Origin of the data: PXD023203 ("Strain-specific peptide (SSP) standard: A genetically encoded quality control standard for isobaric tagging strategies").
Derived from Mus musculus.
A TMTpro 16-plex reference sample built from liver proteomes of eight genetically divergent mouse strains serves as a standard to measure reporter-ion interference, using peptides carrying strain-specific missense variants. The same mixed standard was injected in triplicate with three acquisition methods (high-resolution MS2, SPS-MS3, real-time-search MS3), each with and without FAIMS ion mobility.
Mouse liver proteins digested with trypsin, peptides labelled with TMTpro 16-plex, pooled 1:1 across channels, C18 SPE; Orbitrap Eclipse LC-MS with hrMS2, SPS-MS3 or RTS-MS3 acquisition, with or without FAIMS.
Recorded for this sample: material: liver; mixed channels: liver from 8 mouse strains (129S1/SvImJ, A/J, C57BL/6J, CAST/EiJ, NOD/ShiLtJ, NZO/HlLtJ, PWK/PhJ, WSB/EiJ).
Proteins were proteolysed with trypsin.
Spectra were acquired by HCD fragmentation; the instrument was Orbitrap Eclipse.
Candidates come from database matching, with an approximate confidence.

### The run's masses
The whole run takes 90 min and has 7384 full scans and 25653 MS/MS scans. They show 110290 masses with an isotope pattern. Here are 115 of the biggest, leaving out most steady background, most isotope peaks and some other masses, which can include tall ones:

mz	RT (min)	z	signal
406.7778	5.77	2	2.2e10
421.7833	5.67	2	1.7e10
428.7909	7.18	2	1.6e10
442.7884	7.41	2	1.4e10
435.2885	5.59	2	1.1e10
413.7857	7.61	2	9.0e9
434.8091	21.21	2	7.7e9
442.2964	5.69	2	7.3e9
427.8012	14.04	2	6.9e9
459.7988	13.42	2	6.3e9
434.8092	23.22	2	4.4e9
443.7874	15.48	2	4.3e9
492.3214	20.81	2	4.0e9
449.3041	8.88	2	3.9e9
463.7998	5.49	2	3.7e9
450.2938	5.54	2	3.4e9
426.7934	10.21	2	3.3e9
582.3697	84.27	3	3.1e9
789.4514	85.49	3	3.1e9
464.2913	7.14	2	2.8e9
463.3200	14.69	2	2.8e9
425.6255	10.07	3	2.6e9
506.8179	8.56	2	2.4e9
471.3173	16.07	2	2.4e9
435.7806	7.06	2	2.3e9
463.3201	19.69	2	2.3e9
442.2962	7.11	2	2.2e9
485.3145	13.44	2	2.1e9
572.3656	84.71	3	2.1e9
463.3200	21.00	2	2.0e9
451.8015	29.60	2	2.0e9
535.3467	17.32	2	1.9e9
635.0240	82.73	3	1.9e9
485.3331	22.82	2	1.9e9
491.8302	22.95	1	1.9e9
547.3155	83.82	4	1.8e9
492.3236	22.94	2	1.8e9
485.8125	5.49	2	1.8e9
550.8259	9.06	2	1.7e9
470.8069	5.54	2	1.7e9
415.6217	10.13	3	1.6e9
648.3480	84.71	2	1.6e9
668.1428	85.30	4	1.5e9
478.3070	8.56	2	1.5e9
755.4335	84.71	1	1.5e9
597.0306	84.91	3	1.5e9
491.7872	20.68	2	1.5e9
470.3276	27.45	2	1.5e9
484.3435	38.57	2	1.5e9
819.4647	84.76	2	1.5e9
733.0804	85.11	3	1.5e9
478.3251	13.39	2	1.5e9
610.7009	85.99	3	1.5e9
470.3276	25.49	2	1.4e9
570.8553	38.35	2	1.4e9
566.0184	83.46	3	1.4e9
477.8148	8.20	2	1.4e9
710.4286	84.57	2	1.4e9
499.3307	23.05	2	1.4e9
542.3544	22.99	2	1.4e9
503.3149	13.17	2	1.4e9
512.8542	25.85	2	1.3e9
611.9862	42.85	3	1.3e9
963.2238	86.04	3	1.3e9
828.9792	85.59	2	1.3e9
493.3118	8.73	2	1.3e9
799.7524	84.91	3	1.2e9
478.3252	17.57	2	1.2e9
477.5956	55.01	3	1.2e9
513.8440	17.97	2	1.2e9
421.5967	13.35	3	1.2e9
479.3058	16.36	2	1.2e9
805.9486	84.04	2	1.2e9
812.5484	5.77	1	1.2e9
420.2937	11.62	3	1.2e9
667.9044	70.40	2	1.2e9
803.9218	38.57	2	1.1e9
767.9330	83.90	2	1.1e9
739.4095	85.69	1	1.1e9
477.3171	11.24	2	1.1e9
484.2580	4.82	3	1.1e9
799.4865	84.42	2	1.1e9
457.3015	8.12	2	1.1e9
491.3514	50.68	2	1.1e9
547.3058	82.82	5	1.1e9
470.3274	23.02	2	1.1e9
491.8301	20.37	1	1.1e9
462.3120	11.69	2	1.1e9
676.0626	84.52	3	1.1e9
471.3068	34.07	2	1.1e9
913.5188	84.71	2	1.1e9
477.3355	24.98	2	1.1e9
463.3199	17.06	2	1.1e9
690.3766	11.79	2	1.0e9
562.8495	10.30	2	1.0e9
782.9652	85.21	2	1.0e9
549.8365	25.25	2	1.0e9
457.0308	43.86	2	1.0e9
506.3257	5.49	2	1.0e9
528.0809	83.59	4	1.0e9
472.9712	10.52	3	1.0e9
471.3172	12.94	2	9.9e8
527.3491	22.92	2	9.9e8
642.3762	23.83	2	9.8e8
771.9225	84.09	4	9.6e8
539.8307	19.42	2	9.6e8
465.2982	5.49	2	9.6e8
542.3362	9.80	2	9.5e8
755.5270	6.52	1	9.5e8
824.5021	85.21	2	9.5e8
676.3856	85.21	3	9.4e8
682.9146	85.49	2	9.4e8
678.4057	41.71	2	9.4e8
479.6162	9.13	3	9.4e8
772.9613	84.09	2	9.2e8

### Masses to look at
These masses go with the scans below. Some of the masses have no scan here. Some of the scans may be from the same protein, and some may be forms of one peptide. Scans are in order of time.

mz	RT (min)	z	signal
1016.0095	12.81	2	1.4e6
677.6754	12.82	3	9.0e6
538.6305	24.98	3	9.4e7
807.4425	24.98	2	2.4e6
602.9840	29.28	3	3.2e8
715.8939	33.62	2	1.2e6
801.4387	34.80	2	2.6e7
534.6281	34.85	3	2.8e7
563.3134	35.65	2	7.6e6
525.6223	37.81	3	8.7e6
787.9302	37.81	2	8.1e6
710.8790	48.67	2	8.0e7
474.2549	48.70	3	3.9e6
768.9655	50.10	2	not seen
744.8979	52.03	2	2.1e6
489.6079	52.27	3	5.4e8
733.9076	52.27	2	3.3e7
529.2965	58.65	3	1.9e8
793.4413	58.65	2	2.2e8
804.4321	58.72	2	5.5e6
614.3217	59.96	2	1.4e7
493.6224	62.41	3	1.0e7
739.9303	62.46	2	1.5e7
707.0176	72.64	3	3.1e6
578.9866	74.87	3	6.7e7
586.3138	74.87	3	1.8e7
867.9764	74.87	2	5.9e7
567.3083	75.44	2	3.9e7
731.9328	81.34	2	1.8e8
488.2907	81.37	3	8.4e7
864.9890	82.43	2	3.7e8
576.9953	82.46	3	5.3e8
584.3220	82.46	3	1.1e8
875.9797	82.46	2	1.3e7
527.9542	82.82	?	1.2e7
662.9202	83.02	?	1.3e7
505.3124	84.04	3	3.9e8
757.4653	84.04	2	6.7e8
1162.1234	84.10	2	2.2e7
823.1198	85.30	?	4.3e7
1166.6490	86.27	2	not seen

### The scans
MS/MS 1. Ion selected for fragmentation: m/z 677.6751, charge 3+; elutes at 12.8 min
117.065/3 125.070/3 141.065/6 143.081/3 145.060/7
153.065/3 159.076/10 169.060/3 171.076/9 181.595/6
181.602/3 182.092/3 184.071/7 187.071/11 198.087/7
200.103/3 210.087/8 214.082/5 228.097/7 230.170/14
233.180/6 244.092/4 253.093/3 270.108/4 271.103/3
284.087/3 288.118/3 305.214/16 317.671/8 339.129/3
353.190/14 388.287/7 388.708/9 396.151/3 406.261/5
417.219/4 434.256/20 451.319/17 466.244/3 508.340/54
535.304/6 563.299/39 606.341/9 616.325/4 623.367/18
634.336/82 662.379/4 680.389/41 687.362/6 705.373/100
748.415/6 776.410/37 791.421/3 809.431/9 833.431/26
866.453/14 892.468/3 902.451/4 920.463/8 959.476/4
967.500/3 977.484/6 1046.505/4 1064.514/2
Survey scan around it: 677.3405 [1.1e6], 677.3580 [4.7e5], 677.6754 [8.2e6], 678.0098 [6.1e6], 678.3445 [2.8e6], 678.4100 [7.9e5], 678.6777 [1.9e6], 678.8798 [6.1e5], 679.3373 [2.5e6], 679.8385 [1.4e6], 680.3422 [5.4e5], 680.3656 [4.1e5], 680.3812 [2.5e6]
Fragment assignments: 451.319 -> y1 +K[TMTpro] | 508.340 -> y2 +G | 623.367 -> y3 +D | 680.389 -> y4 +G | 809.431 -> y5 +E | 866.453 -> y6 +G | 967.500 -> y7 +T | 434.256 -> b1 +[TMTpro]-E | 563.299 -> b2 +E | 634.336 -> b3 +A | 705.373 -> b4 +A | 776.410 -> b5 +A | 833.431 -> b6 +G | 920.463 -> b7 +S | 977.484 -> b8 +G | 1064.514 -> b9 +S | 662.379 -> y4-H2O | 791.421 -> y5-H2O | 616.325 -> b3-H2O | 687.362 -> b4-H2O | 902.451 -> b7-H2O | 959.476 -> b8-H2O | 1046.505 -> b9-H2O | 406.261 -> a1 | 535.304 -> a2 | 606.341 -> a3 | 748.415 -> a5 | 892.468 -> a7 | 117.065 -> GS-CO internal | 141.065 -> TG-H2O internal | 143.081 -> AA internal | 145.060 -> GS internal | 159.076 -> TG internal | 169.060 -> GE-H2O internal | 187.071 -> GE internal | 200.103 -> AAG internal | 244.092 -> GEG internal | 270.108 -> TGE-H2O internal | 288.118 -> TGE internal | 305.214 -> intact tag
Proposed sequence: [TMTpro]-EEAAAGSGSTGEGDGK[TMTpro], near certain

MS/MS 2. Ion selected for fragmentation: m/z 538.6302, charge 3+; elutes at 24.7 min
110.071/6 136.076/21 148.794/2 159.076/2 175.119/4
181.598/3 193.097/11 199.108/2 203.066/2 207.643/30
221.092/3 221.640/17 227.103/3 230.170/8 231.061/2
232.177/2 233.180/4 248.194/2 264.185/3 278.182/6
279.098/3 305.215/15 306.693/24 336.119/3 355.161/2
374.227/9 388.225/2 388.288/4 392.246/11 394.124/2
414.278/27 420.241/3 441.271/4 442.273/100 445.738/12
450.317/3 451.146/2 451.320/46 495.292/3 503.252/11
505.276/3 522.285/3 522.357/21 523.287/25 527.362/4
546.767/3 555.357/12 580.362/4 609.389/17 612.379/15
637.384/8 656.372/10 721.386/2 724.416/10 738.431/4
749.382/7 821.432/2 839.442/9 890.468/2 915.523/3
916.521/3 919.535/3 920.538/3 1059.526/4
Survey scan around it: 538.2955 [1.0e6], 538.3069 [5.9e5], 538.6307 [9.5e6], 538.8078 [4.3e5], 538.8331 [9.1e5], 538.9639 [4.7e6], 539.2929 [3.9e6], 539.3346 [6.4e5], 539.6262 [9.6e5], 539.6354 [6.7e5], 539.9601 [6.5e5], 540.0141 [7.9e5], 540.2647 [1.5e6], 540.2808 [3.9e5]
Fragment assignments: 451.320 -> y1 +K[TMTpro] | 522.357 -> y2 +A | 609.389 -> y3 +S | 724.416 -> y4 +D | 839.442 -> y5 +D | 1059.526 -> y7 +GY | 442.273 -> b1 +[TMTpro]-H | 221.640 -> b1++ | 555.357 -> b2 +I | 278.182 -> b2++ | 612.379 -> b3 +G | 306.693 -> b3++ | 388.225 -> b4++ +Y | 890.468 -> b5 +D | 445.738 -> b5++ | 503.252 -> b6++ +D | 546.767 -> b7++ +S | 821.432 -> y5-H2O | 414.278 -> a1 | 527.362 -> a2 | 159.076 -> SA internal | 193.097 -> GY-CO internal | 203.066 -> DS internal | 221.092 -> GY internal | 231.061 -> DD internal | 279.098 -> YD internal | 336.119 -> GYD internal | 394.124 -> YDD internal | 451.146 -> GYDD internal | 110.071 -> immonium H | 136.076 -> immonium Y | 305.215 -> intact tag
Proposed sequence: [TMTpro]-HIGYDDSAK[TMTpro], near certain

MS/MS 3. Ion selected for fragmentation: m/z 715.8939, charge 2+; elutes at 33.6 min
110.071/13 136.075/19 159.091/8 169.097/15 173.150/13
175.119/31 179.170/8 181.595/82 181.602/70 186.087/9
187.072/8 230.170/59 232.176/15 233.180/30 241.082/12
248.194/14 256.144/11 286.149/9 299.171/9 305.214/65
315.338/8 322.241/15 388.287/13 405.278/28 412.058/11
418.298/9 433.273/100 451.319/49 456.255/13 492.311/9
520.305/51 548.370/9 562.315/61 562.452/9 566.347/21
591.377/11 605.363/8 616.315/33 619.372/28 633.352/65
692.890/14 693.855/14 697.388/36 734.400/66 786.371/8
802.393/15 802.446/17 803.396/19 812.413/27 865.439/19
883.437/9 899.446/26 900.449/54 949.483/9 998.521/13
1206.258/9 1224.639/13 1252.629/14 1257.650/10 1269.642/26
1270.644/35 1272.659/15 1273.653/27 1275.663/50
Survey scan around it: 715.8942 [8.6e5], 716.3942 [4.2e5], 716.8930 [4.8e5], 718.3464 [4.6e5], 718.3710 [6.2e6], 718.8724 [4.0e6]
Fragment assignments: 451.319 -> y1 +K[TMTpro] | 566.347 -> y2 +S[Formyl] | 697.388 -> y3 +M | 812.413 -> y4 +D | 998.521 -> y6 +SV | 433.273 -> b1 +[TMTpro]-Q | 520.305 -> b2 +S | 619.372 -> b3 +V | 734.400 -> b4 +D | 865.439 -> b5 +M | 405.278 -> a1 | 492.311 -> a2 | 591.377 -> a3 | 305.214 -> intact tag
Proposed sequence: [TMTpro]-QSVDMS[Formyl]K[TMTpro], very likely

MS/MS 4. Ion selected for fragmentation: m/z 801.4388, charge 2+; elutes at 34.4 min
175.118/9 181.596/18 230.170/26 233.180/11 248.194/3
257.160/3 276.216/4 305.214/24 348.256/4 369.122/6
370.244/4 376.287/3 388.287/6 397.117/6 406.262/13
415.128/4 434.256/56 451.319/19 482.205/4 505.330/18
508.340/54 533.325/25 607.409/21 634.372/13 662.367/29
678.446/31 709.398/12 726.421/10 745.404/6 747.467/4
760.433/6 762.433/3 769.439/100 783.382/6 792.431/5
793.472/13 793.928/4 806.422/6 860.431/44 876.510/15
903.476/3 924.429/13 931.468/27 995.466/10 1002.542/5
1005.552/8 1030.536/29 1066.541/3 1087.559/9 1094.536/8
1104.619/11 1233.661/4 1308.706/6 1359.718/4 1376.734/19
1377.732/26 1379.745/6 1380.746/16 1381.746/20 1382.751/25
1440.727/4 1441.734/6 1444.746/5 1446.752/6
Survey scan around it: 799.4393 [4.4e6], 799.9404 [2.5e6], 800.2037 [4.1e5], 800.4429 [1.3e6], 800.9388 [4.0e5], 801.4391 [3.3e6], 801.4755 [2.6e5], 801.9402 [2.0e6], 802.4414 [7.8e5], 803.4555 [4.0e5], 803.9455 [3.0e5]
Fragment assignments: 451.319 -> y1 +K[TMTpro] | 508.340 -> y2 +G | 607.409 -> y3 +V | 678.446 -> y4 +A | 793.472 -> y5 +D | 434.256 -> b1 +[TMTpro]-E | 533.325 -> b2 +V | 662.367 -> b3 +E | 924.429 -> b5 +M[Oxidation]D | 995.466 -> b6 +A | 1094.536 -> b7 +V | 876.510 -> y6-CH4SO | 1005.552 -> y7-CH4SO | 1104.619 -> y8-CH4SO | 745.404 -> b4-CH4SO | 860.431 -> b5-CH4SO | 931.468 -> b6-CH4SO | 1030.536 -> b7-CH4SO | 1087.559 -> b8-CH4SO | 406.262 -> a1 | 505.330 -> a2 | 634.372 -> a3 | 1066.541 -> a7 | 769.439 -> parent-CH4SO++ | 792.431 -> parent-H2O++ | 305.214 -> intact tag
Proposed sequence: [TMTpro]-EVEM[Oxidation]DAVGK[TMTpro], near certain

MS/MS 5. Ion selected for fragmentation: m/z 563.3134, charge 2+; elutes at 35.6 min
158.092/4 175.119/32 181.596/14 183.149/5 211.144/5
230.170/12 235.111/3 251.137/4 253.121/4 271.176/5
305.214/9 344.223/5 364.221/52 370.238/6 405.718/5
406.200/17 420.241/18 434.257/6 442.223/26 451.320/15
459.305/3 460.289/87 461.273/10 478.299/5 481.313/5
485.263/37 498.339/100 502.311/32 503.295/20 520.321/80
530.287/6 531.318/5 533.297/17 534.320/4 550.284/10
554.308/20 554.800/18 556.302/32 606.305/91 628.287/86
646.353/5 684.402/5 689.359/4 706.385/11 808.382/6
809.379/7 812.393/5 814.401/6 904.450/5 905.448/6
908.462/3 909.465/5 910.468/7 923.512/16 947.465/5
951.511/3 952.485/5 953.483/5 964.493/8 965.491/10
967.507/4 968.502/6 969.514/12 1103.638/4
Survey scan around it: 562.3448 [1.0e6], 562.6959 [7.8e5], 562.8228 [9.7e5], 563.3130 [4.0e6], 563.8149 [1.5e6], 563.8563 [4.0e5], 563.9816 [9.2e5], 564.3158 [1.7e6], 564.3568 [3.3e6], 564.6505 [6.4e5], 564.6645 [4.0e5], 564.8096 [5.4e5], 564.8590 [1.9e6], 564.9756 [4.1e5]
Fragment assignments: 175.119 -> y1 +R | 498.339 -> y4 +PIL | 684.402 -> y6 +AD | 442.223 -> b1 +[TMTpro]-D[Cation:Na] | 628.287 -> b3 +AD | 951.511 -> b6 +PIL | 158.092 -> y1-NH3 | 271.176 -> y2-NH3 | 481.313 -> y4-NH3 | 485.263 -> a2 | 923.512 -> a6 | 554.308 -> parent-H2O++ | 554.800 -> parent-NH3++ | 305.214 -> intact tag
Proposed sequence: [TMTpro]-DADPILR plus a sodium ion in place of a proton (+21.982 Da), site not determined, likely

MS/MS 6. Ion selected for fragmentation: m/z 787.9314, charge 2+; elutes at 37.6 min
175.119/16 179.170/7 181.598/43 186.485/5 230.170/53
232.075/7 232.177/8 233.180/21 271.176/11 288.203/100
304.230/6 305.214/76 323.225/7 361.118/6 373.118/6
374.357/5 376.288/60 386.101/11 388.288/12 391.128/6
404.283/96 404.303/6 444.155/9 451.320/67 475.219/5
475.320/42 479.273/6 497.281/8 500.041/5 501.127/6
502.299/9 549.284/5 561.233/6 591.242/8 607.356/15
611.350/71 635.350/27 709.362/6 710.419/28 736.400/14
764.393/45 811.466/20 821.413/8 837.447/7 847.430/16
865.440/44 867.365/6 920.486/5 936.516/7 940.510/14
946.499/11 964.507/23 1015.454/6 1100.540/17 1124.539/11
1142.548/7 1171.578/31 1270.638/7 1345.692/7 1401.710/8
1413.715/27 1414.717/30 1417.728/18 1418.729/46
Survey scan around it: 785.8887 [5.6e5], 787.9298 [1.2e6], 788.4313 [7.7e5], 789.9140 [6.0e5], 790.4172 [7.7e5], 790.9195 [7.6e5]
Fragment assignments: 451.320 -> y1 +K[TMTpro] | 611.350 -> y2 +C[Carbamidomethyl] | 710.419 -> y3 +V | 811.466 -> y4 +T | 940.510 -> y5 +E | 1100.540 -> y6 +C[Carbamidomethyl] | 1171.578 -> y7 +A | 404.283 -> b1 +[TMTpro]-V | 475.320 -> b2 +A | 635.350 -> b3 +C[Carbamidomethyl] | 764.393 -> b4 +E | 865.440 -> b5 +T | 964.507 -> b6 +V | 1124.539 -> b7 +C[Carbamidomethyl] | 847.430 -> b5-H2O | 946.499 -> b6-H2O | 376.288 -> a1 | 607.356 -> a3 | 736.400 -> a4 | 837.447 -> a5 | 936.516 -> a6 | 232.075 -> AC[Carbamidomethyl] internal | 361.118 -> AC[Carbamidomethyl]E internal | 373.118 -> C[Carbamidomethyl]ET-H2O internal | 391.128 -> C[Carbamidomethyl]ET internal | 305.214 -> intact tag
Proposed sequence: [TMTpro]-VAC[Carbamidomethyl]ETVC[Carbamidomethyl]K[TMTpro], near certain

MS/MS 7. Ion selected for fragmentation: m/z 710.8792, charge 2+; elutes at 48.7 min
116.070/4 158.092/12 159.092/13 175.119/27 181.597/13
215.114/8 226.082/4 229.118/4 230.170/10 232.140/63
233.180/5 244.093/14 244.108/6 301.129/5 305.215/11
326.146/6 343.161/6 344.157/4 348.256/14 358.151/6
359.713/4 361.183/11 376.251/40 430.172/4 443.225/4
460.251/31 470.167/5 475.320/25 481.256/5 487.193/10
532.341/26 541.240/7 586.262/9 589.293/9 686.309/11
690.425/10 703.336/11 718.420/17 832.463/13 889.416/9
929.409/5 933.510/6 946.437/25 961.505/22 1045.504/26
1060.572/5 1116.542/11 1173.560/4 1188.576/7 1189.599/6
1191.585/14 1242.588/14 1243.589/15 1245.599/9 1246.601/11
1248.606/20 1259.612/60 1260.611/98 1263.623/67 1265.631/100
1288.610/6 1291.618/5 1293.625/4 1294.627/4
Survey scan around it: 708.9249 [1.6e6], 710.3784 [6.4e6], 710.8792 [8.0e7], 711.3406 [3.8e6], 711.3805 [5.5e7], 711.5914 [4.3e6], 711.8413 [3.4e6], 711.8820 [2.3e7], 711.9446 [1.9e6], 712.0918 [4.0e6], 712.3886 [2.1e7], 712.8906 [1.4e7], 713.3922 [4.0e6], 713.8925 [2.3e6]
Fragment assignments: 175.119 -> y1 +R | 232.140 -> y2 +G | 361.183 -> y3 +E | 460.251 -> y4 +V | 589.293 -> y5 +E | 703.336 -> y6 +N | 889.416 -> y7 +W | 946.437 -> y8 +G | 1045.504 -> y9 +V | 376.251 -> b1 +[TMTpro]-A | 475.320 -> b2 +V | 532.341 -> b3 +G | 718.420 -> b4 +W | 832.463 -> b5 +N | 961.505 -> b6 +E | 1060.572 -> b7 +V | 158.092 -> y1-NH3 | 215.114 -> y2-NH3 | 344.157 -> y3-NH3 | 443.225 -> y4-NH3 | 686.309 -> y6-NH3 | 929.409 -> y8-NH3 | 348.256 -> a1 | 690.425 -> a4 | 933.510 -> a6 | 226.082 -> NE-H2O internal | 229.118 -> EV internal | 244.093 -> NE internal | 244.108 -> GW internal | 301.129 -> WN internal | 343.161 -> NEV internal | 358.151 -> GWN internal | 430.172 -> WNE internal | 487.193 -> GWNE internal | 159.092 -> immonium W | 305.215 -> intact tag
Proposed sequence: [TMTpro]-AVGWNEVEGR, near certain

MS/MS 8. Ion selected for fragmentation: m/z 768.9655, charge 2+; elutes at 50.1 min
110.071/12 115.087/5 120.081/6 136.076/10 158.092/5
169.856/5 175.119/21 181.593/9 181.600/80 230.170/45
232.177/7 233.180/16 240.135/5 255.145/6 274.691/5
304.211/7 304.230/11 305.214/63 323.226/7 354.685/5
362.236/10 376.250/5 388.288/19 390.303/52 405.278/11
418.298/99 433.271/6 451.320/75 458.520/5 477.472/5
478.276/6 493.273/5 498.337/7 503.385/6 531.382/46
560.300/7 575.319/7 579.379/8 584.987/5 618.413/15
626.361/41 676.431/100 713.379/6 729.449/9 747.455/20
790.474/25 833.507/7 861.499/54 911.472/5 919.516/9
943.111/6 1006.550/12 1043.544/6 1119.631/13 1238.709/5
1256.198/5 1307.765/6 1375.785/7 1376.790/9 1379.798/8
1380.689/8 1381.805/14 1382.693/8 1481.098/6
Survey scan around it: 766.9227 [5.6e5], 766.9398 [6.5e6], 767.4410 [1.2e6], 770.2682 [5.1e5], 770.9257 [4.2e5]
Fragment assignments: 451.320 -> y1 +K[TMTpro] | 579.379 -> y2 +Q | 676.431 -> y3 +P | 790.474 -> y4 +N | 919.516 -> y5 +E | 1006.550 -> y6 +S | 1119.631 -> y7 +I | 418.298 -> b1 +[TMTpro]-I | 531.382 -> b2 +I | 618.413 -> b3 +S | 747.455 -> b4 +E | 861.499 -> b5 +N | 729.449 -> b4-H2O | 390.303 -> a1 | 503.385 -> a2 | 833.507 -> a5 | 305.214 -> intact tag
Proposed sequence: [TMTpro]-IISENPQK[TMTpro], near certain

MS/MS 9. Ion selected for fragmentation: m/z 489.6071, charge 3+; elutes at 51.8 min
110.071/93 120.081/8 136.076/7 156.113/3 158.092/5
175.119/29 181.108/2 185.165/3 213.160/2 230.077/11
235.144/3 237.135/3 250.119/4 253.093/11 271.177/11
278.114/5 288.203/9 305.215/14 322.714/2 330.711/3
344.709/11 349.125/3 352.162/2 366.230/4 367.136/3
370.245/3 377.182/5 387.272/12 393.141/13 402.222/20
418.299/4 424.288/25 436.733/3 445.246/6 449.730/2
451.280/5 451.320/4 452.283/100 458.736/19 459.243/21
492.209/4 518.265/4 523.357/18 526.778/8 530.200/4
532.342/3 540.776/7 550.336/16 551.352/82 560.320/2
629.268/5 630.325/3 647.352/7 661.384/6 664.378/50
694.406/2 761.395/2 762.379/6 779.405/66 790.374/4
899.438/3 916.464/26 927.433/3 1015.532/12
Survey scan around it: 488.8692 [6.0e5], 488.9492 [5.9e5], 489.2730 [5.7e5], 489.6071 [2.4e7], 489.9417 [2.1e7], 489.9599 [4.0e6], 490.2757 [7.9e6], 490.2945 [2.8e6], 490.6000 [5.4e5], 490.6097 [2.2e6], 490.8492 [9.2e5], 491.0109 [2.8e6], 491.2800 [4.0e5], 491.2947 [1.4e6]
Fragment assignments: 175.119 -> y1 +R | 288.203 -> y2 +I | 387.272 -> y3 +V | 550.336 -> y4 +Y | 664.378 -> y5 +N | 779.405 -> y6 +D | 916.464 -> y7 +H | 458.736 -> y7++ | 1015.532 -> y8 +V | 452.283 -> b1 +[TMTpro]-F | 551.352 -> b2 +V | 344.709 -> b3++ +H | 402.222 -> b4++ +D | 459.243 -> b5++ +N | 540.776 -> b6++ +Y | 158.092 -> y1-NH3 | 271.177 -> y2-NH3 | 370.245 -> y3-NH3 | 647.352 -> y5-NH3 | 761.395 -> y6-H2O | 762.379 -> y6-NH3 | 899.438 -> y7-NH3 | 449.730 -> y7-H2O++ | 424.288 -> a1 | 523.357 -> a2 | 185.165 -> VI-CO internal | 213.160 -> VI internal | 230.077 -> DN internal | 237.135 -> VH internal | 250.119 -> NY-CO internal | 253.093 -> HD internal | 278.114 -> NY internal | 352.162 -> VHD internal | 367.136 -> HDN internal | 377.182 -> NYV internal | 393.141 -> DNY internal | 492.209 -> DNYV internal | 530.200 -> HDNY internal | 110.071 -> immonium H | 120.081 -> immonium F | 136.076 -> immonium Y | 305.215 -> intact tag
Proposed sequence: [TMTpro]-FVHDNYVIR, near certain

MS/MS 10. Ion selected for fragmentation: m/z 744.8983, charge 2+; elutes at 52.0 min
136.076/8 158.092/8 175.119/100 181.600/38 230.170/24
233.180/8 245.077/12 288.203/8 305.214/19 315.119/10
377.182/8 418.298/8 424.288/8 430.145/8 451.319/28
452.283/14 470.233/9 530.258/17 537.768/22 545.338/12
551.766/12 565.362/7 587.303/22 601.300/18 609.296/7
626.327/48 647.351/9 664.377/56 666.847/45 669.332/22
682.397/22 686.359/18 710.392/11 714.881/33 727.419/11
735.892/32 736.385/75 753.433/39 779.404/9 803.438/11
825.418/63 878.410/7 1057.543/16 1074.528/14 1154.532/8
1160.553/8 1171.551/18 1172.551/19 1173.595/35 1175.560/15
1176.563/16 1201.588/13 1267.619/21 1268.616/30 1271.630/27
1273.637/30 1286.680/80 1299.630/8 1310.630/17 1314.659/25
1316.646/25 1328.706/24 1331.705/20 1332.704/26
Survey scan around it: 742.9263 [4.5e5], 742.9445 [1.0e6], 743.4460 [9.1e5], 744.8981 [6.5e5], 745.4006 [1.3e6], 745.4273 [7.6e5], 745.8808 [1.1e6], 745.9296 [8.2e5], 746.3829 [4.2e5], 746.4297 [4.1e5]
Fragment assignments: nothing assigned
Proposed sequence: none found

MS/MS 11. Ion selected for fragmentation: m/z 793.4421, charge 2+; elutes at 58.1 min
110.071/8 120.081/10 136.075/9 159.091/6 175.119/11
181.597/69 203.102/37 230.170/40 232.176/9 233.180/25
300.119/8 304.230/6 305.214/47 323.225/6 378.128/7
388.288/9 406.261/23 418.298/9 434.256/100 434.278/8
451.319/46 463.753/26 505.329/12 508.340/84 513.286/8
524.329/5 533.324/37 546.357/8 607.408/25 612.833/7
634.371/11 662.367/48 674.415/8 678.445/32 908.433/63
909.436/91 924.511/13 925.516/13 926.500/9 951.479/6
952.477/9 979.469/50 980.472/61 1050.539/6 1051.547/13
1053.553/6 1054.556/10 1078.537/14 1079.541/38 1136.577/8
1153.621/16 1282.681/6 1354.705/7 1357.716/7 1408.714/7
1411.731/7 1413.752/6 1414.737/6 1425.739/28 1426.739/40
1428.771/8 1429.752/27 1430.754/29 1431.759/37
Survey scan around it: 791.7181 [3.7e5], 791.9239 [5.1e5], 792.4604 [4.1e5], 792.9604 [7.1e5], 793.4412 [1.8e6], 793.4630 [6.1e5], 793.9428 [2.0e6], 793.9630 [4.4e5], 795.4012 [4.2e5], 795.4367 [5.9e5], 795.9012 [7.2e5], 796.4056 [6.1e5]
Against scan 4, the neutral mass is about 15.99 Da lighter. The peaks in common include that scan's b1, b2, b3, y1, y2, y3 and y4. Shifted by that mass: that scan's b5 to 908.433, b6 to 979.469, b7 to 1078.537.
Fragment assignments: 451.319 -> y1 +K[TMTpro] | 508.340 -> y2 +G | 607.408 -> y3 +V | 678.445 -> y4 +A | 924.511 -> y6 +MD | 1053.553 -> y7 +E | 434.256 -> b1 +[TMTpro]-E | 533.324 -> b2 +V | 662.367 -> b3 +E | 908.433 -> b5 +MD | 979.469 -> b6 +A | 1078.537 -> b7 +V | 406.261 -> a1 | 505.329 -> a2 | 634.371 -> a3 | 951.479 -> a6 | 1050.539 -> a7 | 305.214 -> intact tag | 925.516 -> y6 isotope | 980.472 -> b6 isotope
Proposed sequence: [TMTpro]-EVEMDAVGK[TMTpro], near certain

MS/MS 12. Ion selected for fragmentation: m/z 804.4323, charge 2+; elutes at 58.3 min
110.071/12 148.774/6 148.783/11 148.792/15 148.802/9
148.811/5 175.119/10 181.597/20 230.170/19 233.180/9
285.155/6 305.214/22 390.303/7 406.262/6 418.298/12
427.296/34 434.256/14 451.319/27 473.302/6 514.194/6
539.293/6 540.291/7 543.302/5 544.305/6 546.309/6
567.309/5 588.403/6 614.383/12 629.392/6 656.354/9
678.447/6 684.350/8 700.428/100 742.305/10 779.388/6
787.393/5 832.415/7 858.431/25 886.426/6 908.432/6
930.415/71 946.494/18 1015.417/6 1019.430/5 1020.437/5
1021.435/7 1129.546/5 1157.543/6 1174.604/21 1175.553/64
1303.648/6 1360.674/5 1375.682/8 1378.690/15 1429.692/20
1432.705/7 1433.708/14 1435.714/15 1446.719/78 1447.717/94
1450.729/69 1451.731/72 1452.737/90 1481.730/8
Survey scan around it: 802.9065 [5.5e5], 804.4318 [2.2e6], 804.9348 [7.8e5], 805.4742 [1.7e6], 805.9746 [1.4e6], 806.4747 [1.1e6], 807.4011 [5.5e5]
Fragment assignments: 451.319 -> y1 +K[TMTpro] | 678.447 -> y4 +AVG | 946.494 -> y6 +MD[Cation:Na] | 1174.604 -> y8 +VE | 434.256 -> b1 +[TMTpro]-E | 930.415 -> b5 | 1157.543 -> b8 +AVG | 406.262 -> a1 | 1129.546 -> a8 | 305.214 -> intact tag
Proposed sequence: [TMTpro]-EVEMDAVGK[TMTpro] and a sodium ion in place of a proton (+21.982 Da), position not fixed by the fragments, long shot

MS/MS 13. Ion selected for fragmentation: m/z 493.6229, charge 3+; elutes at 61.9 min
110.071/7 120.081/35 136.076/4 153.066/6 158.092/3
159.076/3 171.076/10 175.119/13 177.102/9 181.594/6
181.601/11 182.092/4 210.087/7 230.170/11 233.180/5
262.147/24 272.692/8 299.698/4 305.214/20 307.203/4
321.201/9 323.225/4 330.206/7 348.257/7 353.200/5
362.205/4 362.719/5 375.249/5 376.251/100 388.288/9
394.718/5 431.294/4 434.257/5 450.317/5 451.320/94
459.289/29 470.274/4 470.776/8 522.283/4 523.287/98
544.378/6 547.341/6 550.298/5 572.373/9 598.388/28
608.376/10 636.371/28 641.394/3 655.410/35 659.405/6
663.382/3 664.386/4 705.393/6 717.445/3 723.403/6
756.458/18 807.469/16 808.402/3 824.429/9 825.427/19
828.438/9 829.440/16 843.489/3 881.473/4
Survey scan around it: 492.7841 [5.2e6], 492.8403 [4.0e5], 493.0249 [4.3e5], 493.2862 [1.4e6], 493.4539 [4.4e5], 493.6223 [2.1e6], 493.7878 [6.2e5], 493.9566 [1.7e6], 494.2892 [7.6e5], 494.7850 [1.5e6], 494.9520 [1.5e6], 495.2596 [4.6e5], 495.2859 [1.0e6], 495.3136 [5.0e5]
Fragment assignments: 451.320 -> y1 +K[TMTpro] | 598.388 -> y2 +F | 299.698 -> y2++ | 655.410 -> y3 +G | 756.458 -> y4 +T | 843.489 -> y5 +S | 376.251 -> b1 +[TMTpro]-A | 523.287 -> b2 +M[Oxidation] | 636.371 -> b3 +L | 723.403 -> b4 +S | 881.473 -> b6 +TG | 470.274 -> y6-NH3++ | 459.289 -> b2-CH4SO | 572.373 -> b3-CH4SO | 659.405 -> b4-CH4SO | 705.393 -> b4-H2O | 348.257 -> a1 | 608.376 -> a3 | 159.076 -> TG internal | 120.081 -> immonium F | 305.214 -> intact tag
Proposed sequence: [TMTpro]-AM[Oxidation]LSTGFK[TMTpro], near certain

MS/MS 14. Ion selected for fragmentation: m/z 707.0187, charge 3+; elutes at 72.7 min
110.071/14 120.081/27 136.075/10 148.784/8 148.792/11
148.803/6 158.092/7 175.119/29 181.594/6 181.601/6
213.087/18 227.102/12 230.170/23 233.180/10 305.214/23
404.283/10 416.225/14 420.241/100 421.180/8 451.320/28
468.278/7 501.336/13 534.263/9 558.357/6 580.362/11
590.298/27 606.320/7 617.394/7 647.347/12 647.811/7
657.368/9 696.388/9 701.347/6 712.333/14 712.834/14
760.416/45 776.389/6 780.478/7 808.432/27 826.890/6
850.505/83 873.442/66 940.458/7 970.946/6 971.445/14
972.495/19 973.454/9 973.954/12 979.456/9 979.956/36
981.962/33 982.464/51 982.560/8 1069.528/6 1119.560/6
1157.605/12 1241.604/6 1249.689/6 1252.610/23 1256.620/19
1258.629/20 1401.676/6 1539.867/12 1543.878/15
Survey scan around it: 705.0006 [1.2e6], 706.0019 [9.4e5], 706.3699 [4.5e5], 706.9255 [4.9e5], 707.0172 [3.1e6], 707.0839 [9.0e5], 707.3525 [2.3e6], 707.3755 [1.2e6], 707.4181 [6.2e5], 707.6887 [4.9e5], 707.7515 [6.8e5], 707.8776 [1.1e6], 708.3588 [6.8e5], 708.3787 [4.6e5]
Fragment assignments: 175.119 -> y1 +R | 416.225 -> y4 +PSG | 657.368 -> y6 +LQ | 1157.605 -> y10 | 647.811 -> y11++ +D[Cation:Na] | 712.333 -> y12++ +E | 468.278 -> b1 +[TMTpro]-Y | 696.388 -> b3 +LD | 158.092 -> y1-NH3 | 940.458 -> y8-NH3 | 701.347 -> parent-NH3+++ | 110.071 -> immonium H | 136.075 -> immonium Y | 305.214 -> intact tag | 712.834 -> y12++ isotope
Proposed sequence: [TMTpro]-YLDEDTVYHLQPSGR, carrying a sodium ion in place of a proton (+21.982 Da) at an undetermined site, toss-up

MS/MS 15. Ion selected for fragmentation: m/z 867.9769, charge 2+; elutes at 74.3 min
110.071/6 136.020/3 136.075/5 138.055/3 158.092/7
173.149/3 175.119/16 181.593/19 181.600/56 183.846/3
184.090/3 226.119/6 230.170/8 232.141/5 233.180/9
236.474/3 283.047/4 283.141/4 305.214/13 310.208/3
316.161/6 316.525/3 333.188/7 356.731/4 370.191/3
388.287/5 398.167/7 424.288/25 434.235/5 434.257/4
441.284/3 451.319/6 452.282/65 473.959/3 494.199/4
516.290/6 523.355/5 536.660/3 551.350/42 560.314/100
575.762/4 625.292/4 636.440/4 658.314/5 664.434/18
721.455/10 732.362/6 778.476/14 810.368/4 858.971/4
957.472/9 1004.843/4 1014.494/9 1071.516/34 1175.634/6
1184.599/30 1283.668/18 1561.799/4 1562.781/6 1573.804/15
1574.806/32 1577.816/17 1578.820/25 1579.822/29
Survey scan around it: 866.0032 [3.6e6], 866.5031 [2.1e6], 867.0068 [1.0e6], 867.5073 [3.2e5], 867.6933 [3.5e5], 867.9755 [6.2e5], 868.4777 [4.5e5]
Fragment assignments: 175.119 -> y1 +R | 232.141 -> y2 +G | 333.188 -> y3 +T | 560.314 -> y6 +AGV | 732.362 -> y8 +GD | 957.472 -> y10 +PQ | 1014.494 -> y11 +G | 1071.516 -> y12 +G | 1184.599 -> y13 +I | 1283.668 -> y14 +V | 452.282 -> b1 +[TMTpro]-F | 551.350 -> b2 +V | 664.434 -> b3 +I | 721.455 -> b4 +G | 778.476 -> b5 +G | 1175.634 -> b9 | 158.092 -> y1-NH3 | 316.161 -> y3-NH3 | 658.314 -> y7-NH3 | 424.288 -> a1 | 523.355 -> a2 | 636.440 -> a3 | 858.971 -> parent-H2O++ | 226.119 -> PQ internal | 283.141 -> GPQ internal | 398.167 -> PQGD internal | 305.214 -> intact tag
Proposed sequence: [TMTpro]-FVIGGPQGDAGVTGR, near certain

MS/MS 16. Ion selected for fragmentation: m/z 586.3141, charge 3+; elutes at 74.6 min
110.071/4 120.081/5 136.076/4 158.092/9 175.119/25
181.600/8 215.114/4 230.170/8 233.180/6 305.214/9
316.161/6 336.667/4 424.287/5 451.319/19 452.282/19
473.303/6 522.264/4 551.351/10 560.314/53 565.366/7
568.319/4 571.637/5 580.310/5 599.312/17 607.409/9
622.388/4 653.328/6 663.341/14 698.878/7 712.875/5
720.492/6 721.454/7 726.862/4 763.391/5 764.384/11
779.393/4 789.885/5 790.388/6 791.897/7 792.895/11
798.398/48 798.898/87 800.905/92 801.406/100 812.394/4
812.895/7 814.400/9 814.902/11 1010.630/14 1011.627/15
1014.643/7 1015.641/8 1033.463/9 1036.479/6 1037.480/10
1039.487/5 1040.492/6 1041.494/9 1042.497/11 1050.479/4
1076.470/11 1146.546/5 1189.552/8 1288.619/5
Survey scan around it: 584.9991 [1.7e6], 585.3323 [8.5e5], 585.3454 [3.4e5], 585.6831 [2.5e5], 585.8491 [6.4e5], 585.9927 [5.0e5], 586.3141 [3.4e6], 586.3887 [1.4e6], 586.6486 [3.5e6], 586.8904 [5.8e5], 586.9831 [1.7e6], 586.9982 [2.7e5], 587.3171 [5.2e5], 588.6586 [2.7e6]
Fragment assignments: 175.119 -> y1 +R | 560.314 -> y6 | 1036.479 -> y11 | 653.328 -> y14++ +VIG | 452.282 -> b1 +[TMTpro]-F | 551.351 -> b2 +V | 721.454 -> b4 +IG | 158.092 -> y1-NH3 | 215.114 -> y2-NH3 | 316.161 -> y3-NH3 | 1076.470 -> y12-NH3 | 1189.552 -> y13-NH3 | 1288.619 -> y14-NH3 | 424.287 -> a1 | 580.310 -> parent-H2O+++ | 120.081 -> immonium F | 305.214 -> intact tag
Proposed sequence: [TMTpro]-FVIGGPQGDAGVTGR, carrying a sodium ion in place of a proton (+21.982 Da) at an undetermined site, toss-up

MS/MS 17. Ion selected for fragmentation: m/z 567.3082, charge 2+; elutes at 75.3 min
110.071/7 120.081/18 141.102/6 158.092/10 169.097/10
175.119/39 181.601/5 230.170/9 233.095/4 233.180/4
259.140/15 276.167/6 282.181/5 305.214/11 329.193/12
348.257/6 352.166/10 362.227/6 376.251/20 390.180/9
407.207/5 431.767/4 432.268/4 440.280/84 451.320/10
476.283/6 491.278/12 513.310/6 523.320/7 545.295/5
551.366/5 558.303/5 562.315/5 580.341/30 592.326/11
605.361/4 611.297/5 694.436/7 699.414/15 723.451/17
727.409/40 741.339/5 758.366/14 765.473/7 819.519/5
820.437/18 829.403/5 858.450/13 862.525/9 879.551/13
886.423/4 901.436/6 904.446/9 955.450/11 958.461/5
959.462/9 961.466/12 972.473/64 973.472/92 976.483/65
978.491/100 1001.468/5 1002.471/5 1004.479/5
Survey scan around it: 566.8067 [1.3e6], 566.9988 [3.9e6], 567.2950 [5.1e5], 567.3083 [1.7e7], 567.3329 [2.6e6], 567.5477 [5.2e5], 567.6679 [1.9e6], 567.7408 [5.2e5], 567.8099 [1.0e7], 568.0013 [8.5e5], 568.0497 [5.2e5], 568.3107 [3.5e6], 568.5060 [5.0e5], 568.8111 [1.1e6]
Fragment assignments: 175.119 -> y1 +R | 276.167 -> y2 +T | 407.207 -> y3 +M | 611.297 -> y5 +GF | 758.366 -> y6 +F | 376.251 -> b1 +[TMTpro]-A | 523.320 -> b2 +F | 580.341 -> b3 +G | 727.409 -> b4 +F | 858.450 -> b5 +M | 158.092 -> y1-NH3 | 259.140 -> y2-NH3 | 390.180 -> y3-NH3 | 741.339 -> y6-NH3 | 348.257 -> a1 | 699.414 -> a4 | 558.303 -> parent-H2O++ | 352.166 -> FGF internal | 120.081 -> immonium F | 305.214 -> intact tag
Proposed sequence: [TMTpro]-AFGFMTR, near certain

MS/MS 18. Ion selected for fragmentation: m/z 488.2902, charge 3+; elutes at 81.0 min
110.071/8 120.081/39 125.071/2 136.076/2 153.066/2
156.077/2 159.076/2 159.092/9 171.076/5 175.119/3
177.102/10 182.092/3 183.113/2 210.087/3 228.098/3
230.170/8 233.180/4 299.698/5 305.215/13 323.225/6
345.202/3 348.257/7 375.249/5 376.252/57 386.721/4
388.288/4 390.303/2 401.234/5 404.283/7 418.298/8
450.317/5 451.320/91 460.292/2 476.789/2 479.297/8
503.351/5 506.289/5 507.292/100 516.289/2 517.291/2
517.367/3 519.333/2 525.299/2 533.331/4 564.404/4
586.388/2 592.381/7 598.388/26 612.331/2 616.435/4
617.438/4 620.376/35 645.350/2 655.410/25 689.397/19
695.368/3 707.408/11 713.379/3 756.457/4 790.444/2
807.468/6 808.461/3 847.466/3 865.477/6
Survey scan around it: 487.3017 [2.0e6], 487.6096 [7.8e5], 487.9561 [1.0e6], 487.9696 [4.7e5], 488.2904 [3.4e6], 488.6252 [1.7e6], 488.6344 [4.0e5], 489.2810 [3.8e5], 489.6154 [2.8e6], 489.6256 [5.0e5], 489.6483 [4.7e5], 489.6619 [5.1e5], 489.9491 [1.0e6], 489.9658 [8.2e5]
Against scan 13, this peptide measures about 16.00 Da lighter. Recurring here: scan 13's b1, y1, y2, y2++, y3 and y4. Shifted by that mass: that scan's b2 to 507.292, b3 to 620.376, b4 to 707.408, b6 to 865.477.
Fragment assignments: 451.320 -> y1 +K[TMTpro] | 598.388 -> y2 +F | 299.698 -> y2++ | 655.410 -> y3 +G | 756.457 -> y4 +T | 376.252 -> b1 +[TMTpro]-A | 507.292 -> b2 +M | 620.376 -> b3 +L | 707.408 -> b4 +S | 808.461 -> b5 +T | 865.477 -> b6 +G | 689.397 -> b4-H2O | 790.444 -> b5-H2O | 847.466 -> b6-H2O | 348.257 -> a1 | 479.297 -> a2 | 592.381 -> a3 | 159.076 -> TG internal | 120.081 -> immonium F | 305.215 -> intact tag
Proposed sequence: [TMTpro]-AMLSTGFK[TMTpro], near certain

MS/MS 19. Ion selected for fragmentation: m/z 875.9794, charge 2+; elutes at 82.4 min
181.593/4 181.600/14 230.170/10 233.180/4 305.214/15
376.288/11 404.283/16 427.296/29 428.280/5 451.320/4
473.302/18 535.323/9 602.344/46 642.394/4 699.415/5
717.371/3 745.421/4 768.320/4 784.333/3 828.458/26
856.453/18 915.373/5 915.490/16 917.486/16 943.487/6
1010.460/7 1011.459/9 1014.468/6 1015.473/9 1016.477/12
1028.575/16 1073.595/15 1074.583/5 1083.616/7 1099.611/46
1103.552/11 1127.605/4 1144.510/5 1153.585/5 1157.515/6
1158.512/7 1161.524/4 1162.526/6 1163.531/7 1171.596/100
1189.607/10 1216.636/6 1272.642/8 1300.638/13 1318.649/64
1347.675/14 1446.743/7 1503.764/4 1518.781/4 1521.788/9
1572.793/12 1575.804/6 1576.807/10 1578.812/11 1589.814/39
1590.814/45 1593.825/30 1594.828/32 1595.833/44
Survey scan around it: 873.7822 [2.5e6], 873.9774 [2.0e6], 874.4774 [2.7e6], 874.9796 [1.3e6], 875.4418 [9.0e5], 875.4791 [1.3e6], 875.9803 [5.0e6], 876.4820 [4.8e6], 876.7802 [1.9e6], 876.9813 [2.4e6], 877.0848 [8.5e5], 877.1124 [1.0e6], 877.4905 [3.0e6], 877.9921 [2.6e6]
Fragment assignments: 451.320 -> y1 +K[TMTpro] | 717.371 -> y3 +D[Cation:Na]E | 917.486 -> y5 +SI | 1103.552 -> y7 +GE | 1216.636 -> y8 +I | 1347.675 -> y9 +M | 404.283 -> b1 +[TMTpro]-V | 535.323 -> b2 +M | 1171.596 -> b8 | 1300.638 -> b9 +E | 1153.585 -> b8-H2O | 376.288 -> a1 | 1272.642 -> a9 | 305.214 -> intact tag
Proposed sequence: [TMTpro]-VMIGESIDEK[TMTpro] + a sodium ion in place of a proton (+21.982 Da) (site open), very likely

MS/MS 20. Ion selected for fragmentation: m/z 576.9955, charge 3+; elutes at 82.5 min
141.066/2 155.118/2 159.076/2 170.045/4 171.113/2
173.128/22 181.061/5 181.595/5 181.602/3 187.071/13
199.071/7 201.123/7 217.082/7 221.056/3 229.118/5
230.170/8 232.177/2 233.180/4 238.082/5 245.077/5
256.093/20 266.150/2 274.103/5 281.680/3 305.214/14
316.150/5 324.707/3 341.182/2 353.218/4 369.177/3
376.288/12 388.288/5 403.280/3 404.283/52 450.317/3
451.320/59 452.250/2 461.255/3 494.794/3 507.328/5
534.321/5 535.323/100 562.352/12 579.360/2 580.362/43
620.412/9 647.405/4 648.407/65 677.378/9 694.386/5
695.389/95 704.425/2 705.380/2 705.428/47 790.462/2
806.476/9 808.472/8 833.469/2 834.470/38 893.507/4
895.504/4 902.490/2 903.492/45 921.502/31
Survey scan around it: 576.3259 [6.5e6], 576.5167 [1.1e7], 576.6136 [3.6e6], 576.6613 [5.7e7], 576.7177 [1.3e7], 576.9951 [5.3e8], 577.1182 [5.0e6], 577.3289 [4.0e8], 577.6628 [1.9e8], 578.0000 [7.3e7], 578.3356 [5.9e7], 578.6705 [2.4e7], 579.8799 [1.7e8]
Relative to scan 19, this peptide measures about 21.98 Da lighter. The peaks in common include scan 19's b1, b2 and y1. Shifted by that mass: that scan's y3 to 695.389, y5 to 895.504.
Fragment assignments: 451.320 -> y1 +K[TMTpro] | 580.362 -> y2 +E | 695.389 -> y3 +D | 808.472 -> y4 +I | 895.504 -> y5 +S | 404.283 -> b1 +[TMTpro]-V | 535.323 -> b2 +M | 648.407 -> b3 +I | 705.428 -> b4 +G | 834.470 -> b5 +E | 921.502 -> b6 +S | 562.352 -> y2-H2O | 281.680 -> y2-H2O++ | 677.378 -> y3-H2O | 790.462 -> y4-H2O | 903.492 -> b6-H2O | 376.288 -> a1 | 507.328 -> a2 | 620.412 -> a3 | 806.476 -> a5 | 893.507 -> a6 | 159.076 -> GE-CO internal | 171.113 -> IG internal | 173.128 -> SI-CO internal | 187.071 -> GE internal | 199.071 -> ES-H2O internal | 201.123 -> SI internal | 217.082 -> ES internal | 229.118 -> ID internal | 245.077 -> DE internal | 256.093 -> GES-H2O internal | 274.103 -> GES internal | 316.150 -> SID internal | 305.214 -> intact tag
Proposed sequence: [TMTpro]-VMIGESIDEK[TMTpro], near certain

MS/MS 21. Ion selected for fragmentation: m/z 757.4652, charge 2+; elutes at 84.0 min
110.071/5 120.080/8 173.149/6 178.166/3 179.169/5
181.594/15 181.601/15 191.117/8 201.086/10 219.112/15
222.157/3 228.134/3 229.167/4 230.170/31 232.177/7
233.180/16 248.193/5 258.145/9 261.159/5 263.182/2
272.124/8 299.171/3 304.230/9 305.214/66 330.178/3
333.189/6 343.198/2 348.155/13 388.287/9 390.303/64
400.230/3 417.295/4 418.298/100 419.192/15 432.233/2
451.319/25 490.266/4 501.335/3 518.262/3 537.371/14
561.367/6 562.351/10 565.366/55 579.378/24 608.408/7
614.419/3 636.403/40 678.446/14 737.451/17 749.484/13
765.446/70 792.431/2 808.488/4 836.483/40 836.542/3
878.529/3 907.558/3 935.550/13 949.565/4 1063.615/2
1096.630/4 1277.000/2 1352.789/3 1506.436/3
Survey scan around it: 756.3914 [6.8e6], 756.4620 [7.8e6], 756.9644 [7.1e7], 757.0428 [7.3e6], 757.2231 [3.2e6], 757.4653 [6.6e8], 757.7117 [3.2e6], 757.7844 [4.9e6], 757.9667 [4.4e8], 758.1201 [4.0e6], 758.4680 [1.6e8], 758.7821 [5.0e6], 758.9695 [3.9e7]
Fragment assignments: 451.319 -> y1 +K[TMTpro] | 579.378 -> y2 +Q | 678.446 -> y3 +V | 749.484 -> y4 +A | 878.529 -> y5 +E | 949.565 -> y6 +A | 1096.630 -> y7 +F | 418.298 -> b1 +[TMTpro]-L | 565.366 -> b2 +F | 636.403 -> b3 +A | 765.446 -> b4 +E | 836.483 -> b5 +A | 935.550 -> b6 +V | 1063.615 -> b7 +Q | 561.367 -> y2-H2O | 562.351 -> y2-NH3 | 390.303 -> a1 | 537.371 -> a2 | 608.408 -> a3 | 737.451 -> a4 | 808.488 -> a5 | 907.558 -> a6 | 191.117 -> FA-CO internal | 201.086 -> AE internal | 219.112 -> FA internal | 228.134 -> VQ internal | 272.124 -> AEA internal | 299.171 -> AVQ internal | 348.155 -> FAE internal | 419.192 -> FAEA internal | 120.080 -> immonium F | 305.214 -> intact tag
Proposed sequence: [TMTpro]-LFAEAVQK[TMTpro], near certain

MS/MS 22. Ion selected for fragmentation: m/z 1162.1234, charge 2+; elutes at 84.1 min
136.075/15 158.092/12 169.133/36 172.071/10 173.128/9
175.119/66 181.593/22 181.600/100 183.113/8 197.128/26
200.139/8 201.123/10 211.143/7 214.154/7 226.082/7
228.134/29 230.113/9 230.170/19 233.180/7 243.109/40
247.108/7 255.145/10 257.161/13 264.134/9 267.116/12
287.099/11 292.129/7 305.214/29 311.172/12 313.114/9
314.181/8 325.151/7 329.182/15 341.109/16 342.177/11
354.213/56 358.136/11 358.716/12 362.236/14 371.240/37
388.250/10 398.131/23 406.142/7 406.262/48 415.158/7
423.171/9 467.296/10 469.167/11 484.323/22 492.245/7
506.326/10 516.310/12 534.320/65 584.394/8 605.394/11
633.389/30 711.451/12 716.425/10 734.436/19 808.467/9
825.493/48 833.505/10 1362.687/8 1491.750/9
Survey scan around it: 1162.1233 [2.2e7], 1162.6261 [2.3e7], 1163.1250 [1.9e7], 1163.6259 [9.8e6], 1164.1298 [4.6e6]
Fragment assignments: 175.119 -> y1 +R | 371.240 -> y3 +PV | 484.323 -> y4 +I | 711.451 -> y7 +GAV | 825.493 -> y8 +N | 1362.687 -> y12 | 406.262 -> b1 +[TMTpro]-T | 534.320 -> b2 +Q | 633.389 -> b3 +V | 734.436 -> b4 +T | 833.505 -> b5 +V | 158.092 -> y1-NH3 | 257.161 -> y2-NH3 | 354.213 -> y3-NH3 | 467.296 -> y4-NH3 | 808.467 -> y8-NH3 | 516.310 -> b2-H2O | 716.425 -> b4-H2O | 506.326 -> a2 | 605.394 -> a3 | 169.133 -> PV-CO internal | 172.071 -> NG internal | 173.128 -> VT-CO internal | 183.113 -> VT-H2O internal | 197.128 -> PV internal | 200.139 -> QV-CO internal | 201.123 -> VT internal | 211.143 -> IP internal | 228.134 -> QV internal | 243.109 -> NGA internal | 264.134 -> QY-CO internal | 287.099 -> DNG internal | 292.129 -> QY internal | 311.172 -> QVT-H2O internal | 329.182 -> QVT internal | 342.177 -> NGAV internal | 358.136 -> QDN internal | 415.158 -> QDNG internal | 423.171 -> QYM internal | 492.245 -> TVQY internal | 136.075 -> immonium Y | 305.214 -> intact tag
Proposed sequence: [TMTpro]-TQVTVQYMQDNGAVIPVR, near certain

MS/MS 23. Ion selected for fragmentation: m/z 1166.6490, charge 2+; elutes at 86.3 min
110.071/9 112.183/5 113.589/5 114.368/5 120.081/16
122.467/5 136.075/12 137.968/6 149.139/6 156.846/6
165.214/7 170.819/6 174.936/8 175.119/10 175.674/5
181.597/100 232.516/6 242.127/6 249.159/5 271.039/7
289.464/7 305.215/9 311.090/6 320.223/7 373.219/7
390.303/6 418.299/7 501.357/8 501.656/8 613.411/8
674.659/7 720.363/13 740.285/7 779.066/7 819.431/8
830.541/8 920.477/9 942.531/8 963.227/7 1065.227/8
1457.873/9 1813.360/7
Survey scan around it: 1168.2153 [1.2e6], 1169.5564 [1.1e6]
Fragment assignments: nothing assigned
Proposed sequence: unknown

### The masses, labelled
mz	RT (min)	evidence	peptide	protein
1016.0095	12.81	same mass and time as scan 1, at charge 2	[TMTpro]-EEAAAGSGSTGEGDGK[TMTpro]	Psmd3
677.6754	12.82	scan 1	[TMTpro]-EEAAAGSGSTGEGDGK[TMTpro]	Psmd3
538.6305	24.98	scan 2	[TMTpro]-HIGYDDSAK[TMTpro]	Mat1a
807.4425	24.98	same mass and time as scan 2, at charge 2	[TMTpro]-HIGYDDSAK[TMTpro]	Mat1a
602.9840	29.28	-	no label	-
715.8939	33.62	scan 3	[TMTpro]-QSVDMS[Formyl]K[TMTpro]	Fdx1
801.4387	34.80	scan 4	[TMTpro]-EVEM[Oxidation]DAVGK[TMTpro]	Cps1
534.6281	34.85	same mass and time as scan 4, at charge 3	[TMTpro]-EVEM[Oxidation]DAVGK[TMTpro]	Cps1
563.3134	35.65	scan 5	[TMTpro]-DADPILR + a sodium ion in place of a proton (+21.982 Da) (site open) (uncertain)	Cps1, if the peptide is right
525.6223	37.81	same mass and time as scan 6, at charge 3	[TMTpro]-VAC[Carbamidomethyl]ETVC[Carbamidomethyl]K[TMTpro]	Mat1a
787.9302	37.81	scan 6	[TMTpro]-VAC[Carbamidomethyl]ETVC[Carbamidomethyl]K[TMTpro]	Mat1a
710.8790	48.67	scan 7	[TMTpro]-AVGWNEVEGR	Pcbd1
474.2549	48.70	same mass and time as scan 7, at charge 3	[TMTpro]-AVGWNEVEGR	Pcbd1
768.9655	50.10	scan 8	[TMTpro]-IISENPQK[TMTpro]	Acsf3
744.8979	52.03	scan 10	no label	-
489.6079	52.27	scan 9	[TMTpro]-FVHDNYVIR	Cps1
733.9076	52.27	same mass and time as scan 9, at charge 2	[TMTpro]-FVHDNYVIR	Cps1
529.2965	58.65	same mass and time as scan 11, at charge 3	[TMTpro]-EVEMDAVGK[TMTpro]	Cps1
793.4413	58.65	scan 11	[TMTpro]-EVEMDAVGK[TMTpro]	Cps1
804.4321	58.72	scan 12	[TMTpro]-EVEMDAVGK[TMTpro] with a sodium ion in place of a proton (+21.982 Da) (unlocalised) (only a guess)	Cps1, if the peptide is right
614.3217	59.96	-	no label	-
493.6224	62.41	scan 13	[TMTpro]-AM[Oxidation]LSTGFK[TMTpro]	Cps1 (or a close relative)
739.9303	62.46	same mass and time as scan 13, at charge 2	[TMTpro]-AM[Oxidation]LSTGFK[TMTpro]	Cps1 (or a close relative)
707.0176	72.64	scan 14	[TMTpro]-YLDEDTVYHLQPSGR with a sodium ion in place of a proton (+21.982 Da) (unlocalised) (only a guess)	Mat1a, if the peptide is right
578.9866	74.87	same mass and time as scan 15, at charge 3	[TMTpro]-FVIGGPQGDAGVTGR	Mat1a
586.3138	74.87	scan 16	[TMTpro]-FVIGGPQGDAGVTGR plus a sodium ion in place of a proton (+21.982 Da), site not determined (only a guess)	Mat1a, if the peptide is right
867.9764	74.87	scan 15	[TMTpro]-FVIGGPQGDAGVTGR	Mat1a
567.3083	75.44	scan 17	[TMTpro]-AFGFMTR	Pcbd1
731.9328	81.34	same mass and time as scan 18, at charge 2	[TMTpro]-AMLSTGFK[TMTpro]	Cps1 (or a close relative)
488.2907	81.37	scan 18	[TMTpro]-AMLSTGFK[TMTpro]	Cps1 (or a close relative)
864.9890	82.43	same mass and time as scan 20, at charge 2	[TMTpro]-VMIGESIDEK[TMTpro]	Cps1
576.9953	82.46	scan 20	[TMTpro]-VMIGESIDEK[TMTpro]	Cps1
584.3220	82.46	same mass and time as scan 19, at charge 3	[TMTpro]-VMIGESIDEK[TMTpro] with a sodium ion in place of a proton (+21.982 Da) (unlocalised)	Cps1
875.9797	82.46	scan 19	[TMTpro]-VMIGESIDEK[TMTpro] with a sodium ion in place of a proton (+21.982 Da) (unlocalised)	Cps1
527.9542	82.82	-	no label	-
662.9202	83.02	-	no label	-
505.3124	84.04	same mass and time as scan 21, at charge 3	[TMTpro]-LFAEAVQK[TMTpro]	Cps1
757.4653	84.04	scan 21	[TMTpro]-LFAEAVQK[TMTpro]	Cps1
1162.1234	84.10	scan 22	[TMTpro]-TQVTVQYMQDNGAVIPVR	Mat1a
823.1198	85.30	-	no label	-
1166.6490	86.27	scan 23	no label	-

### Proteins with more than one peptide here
- Scans 2, 6, 15 and 22: 4 peptides of S-adenosylmethionine synthase isoform type-1 (Mat1a, Q91X83). These scans cover residues 55-62, 90-98, 183-200 and 251-265 of its 396 residues. Scans 14 and 16 may belong here too.
- Scans 4, 9, 11, 13, 18, 19, 20 and 21: 5 peptides of Carbamoyl-phosphate synthase [ammonia], mitochondrial (Cps1, Q8C196). These scans cover residues 1175-1183, 1282-1291, 1349-1356, 1445-1453 and 1472-1479 of its 1500 residues. 1 of the peptides could also come from a close relative. Scans 5 and 12 may belong here too.
- Scans 7 and 17: 2 peptides of Pterin-4-alpha-carbinolamine dehydratase (Pcbd1, P61458). These scans cover residues 22-31 and 46-52 of its 104 residues.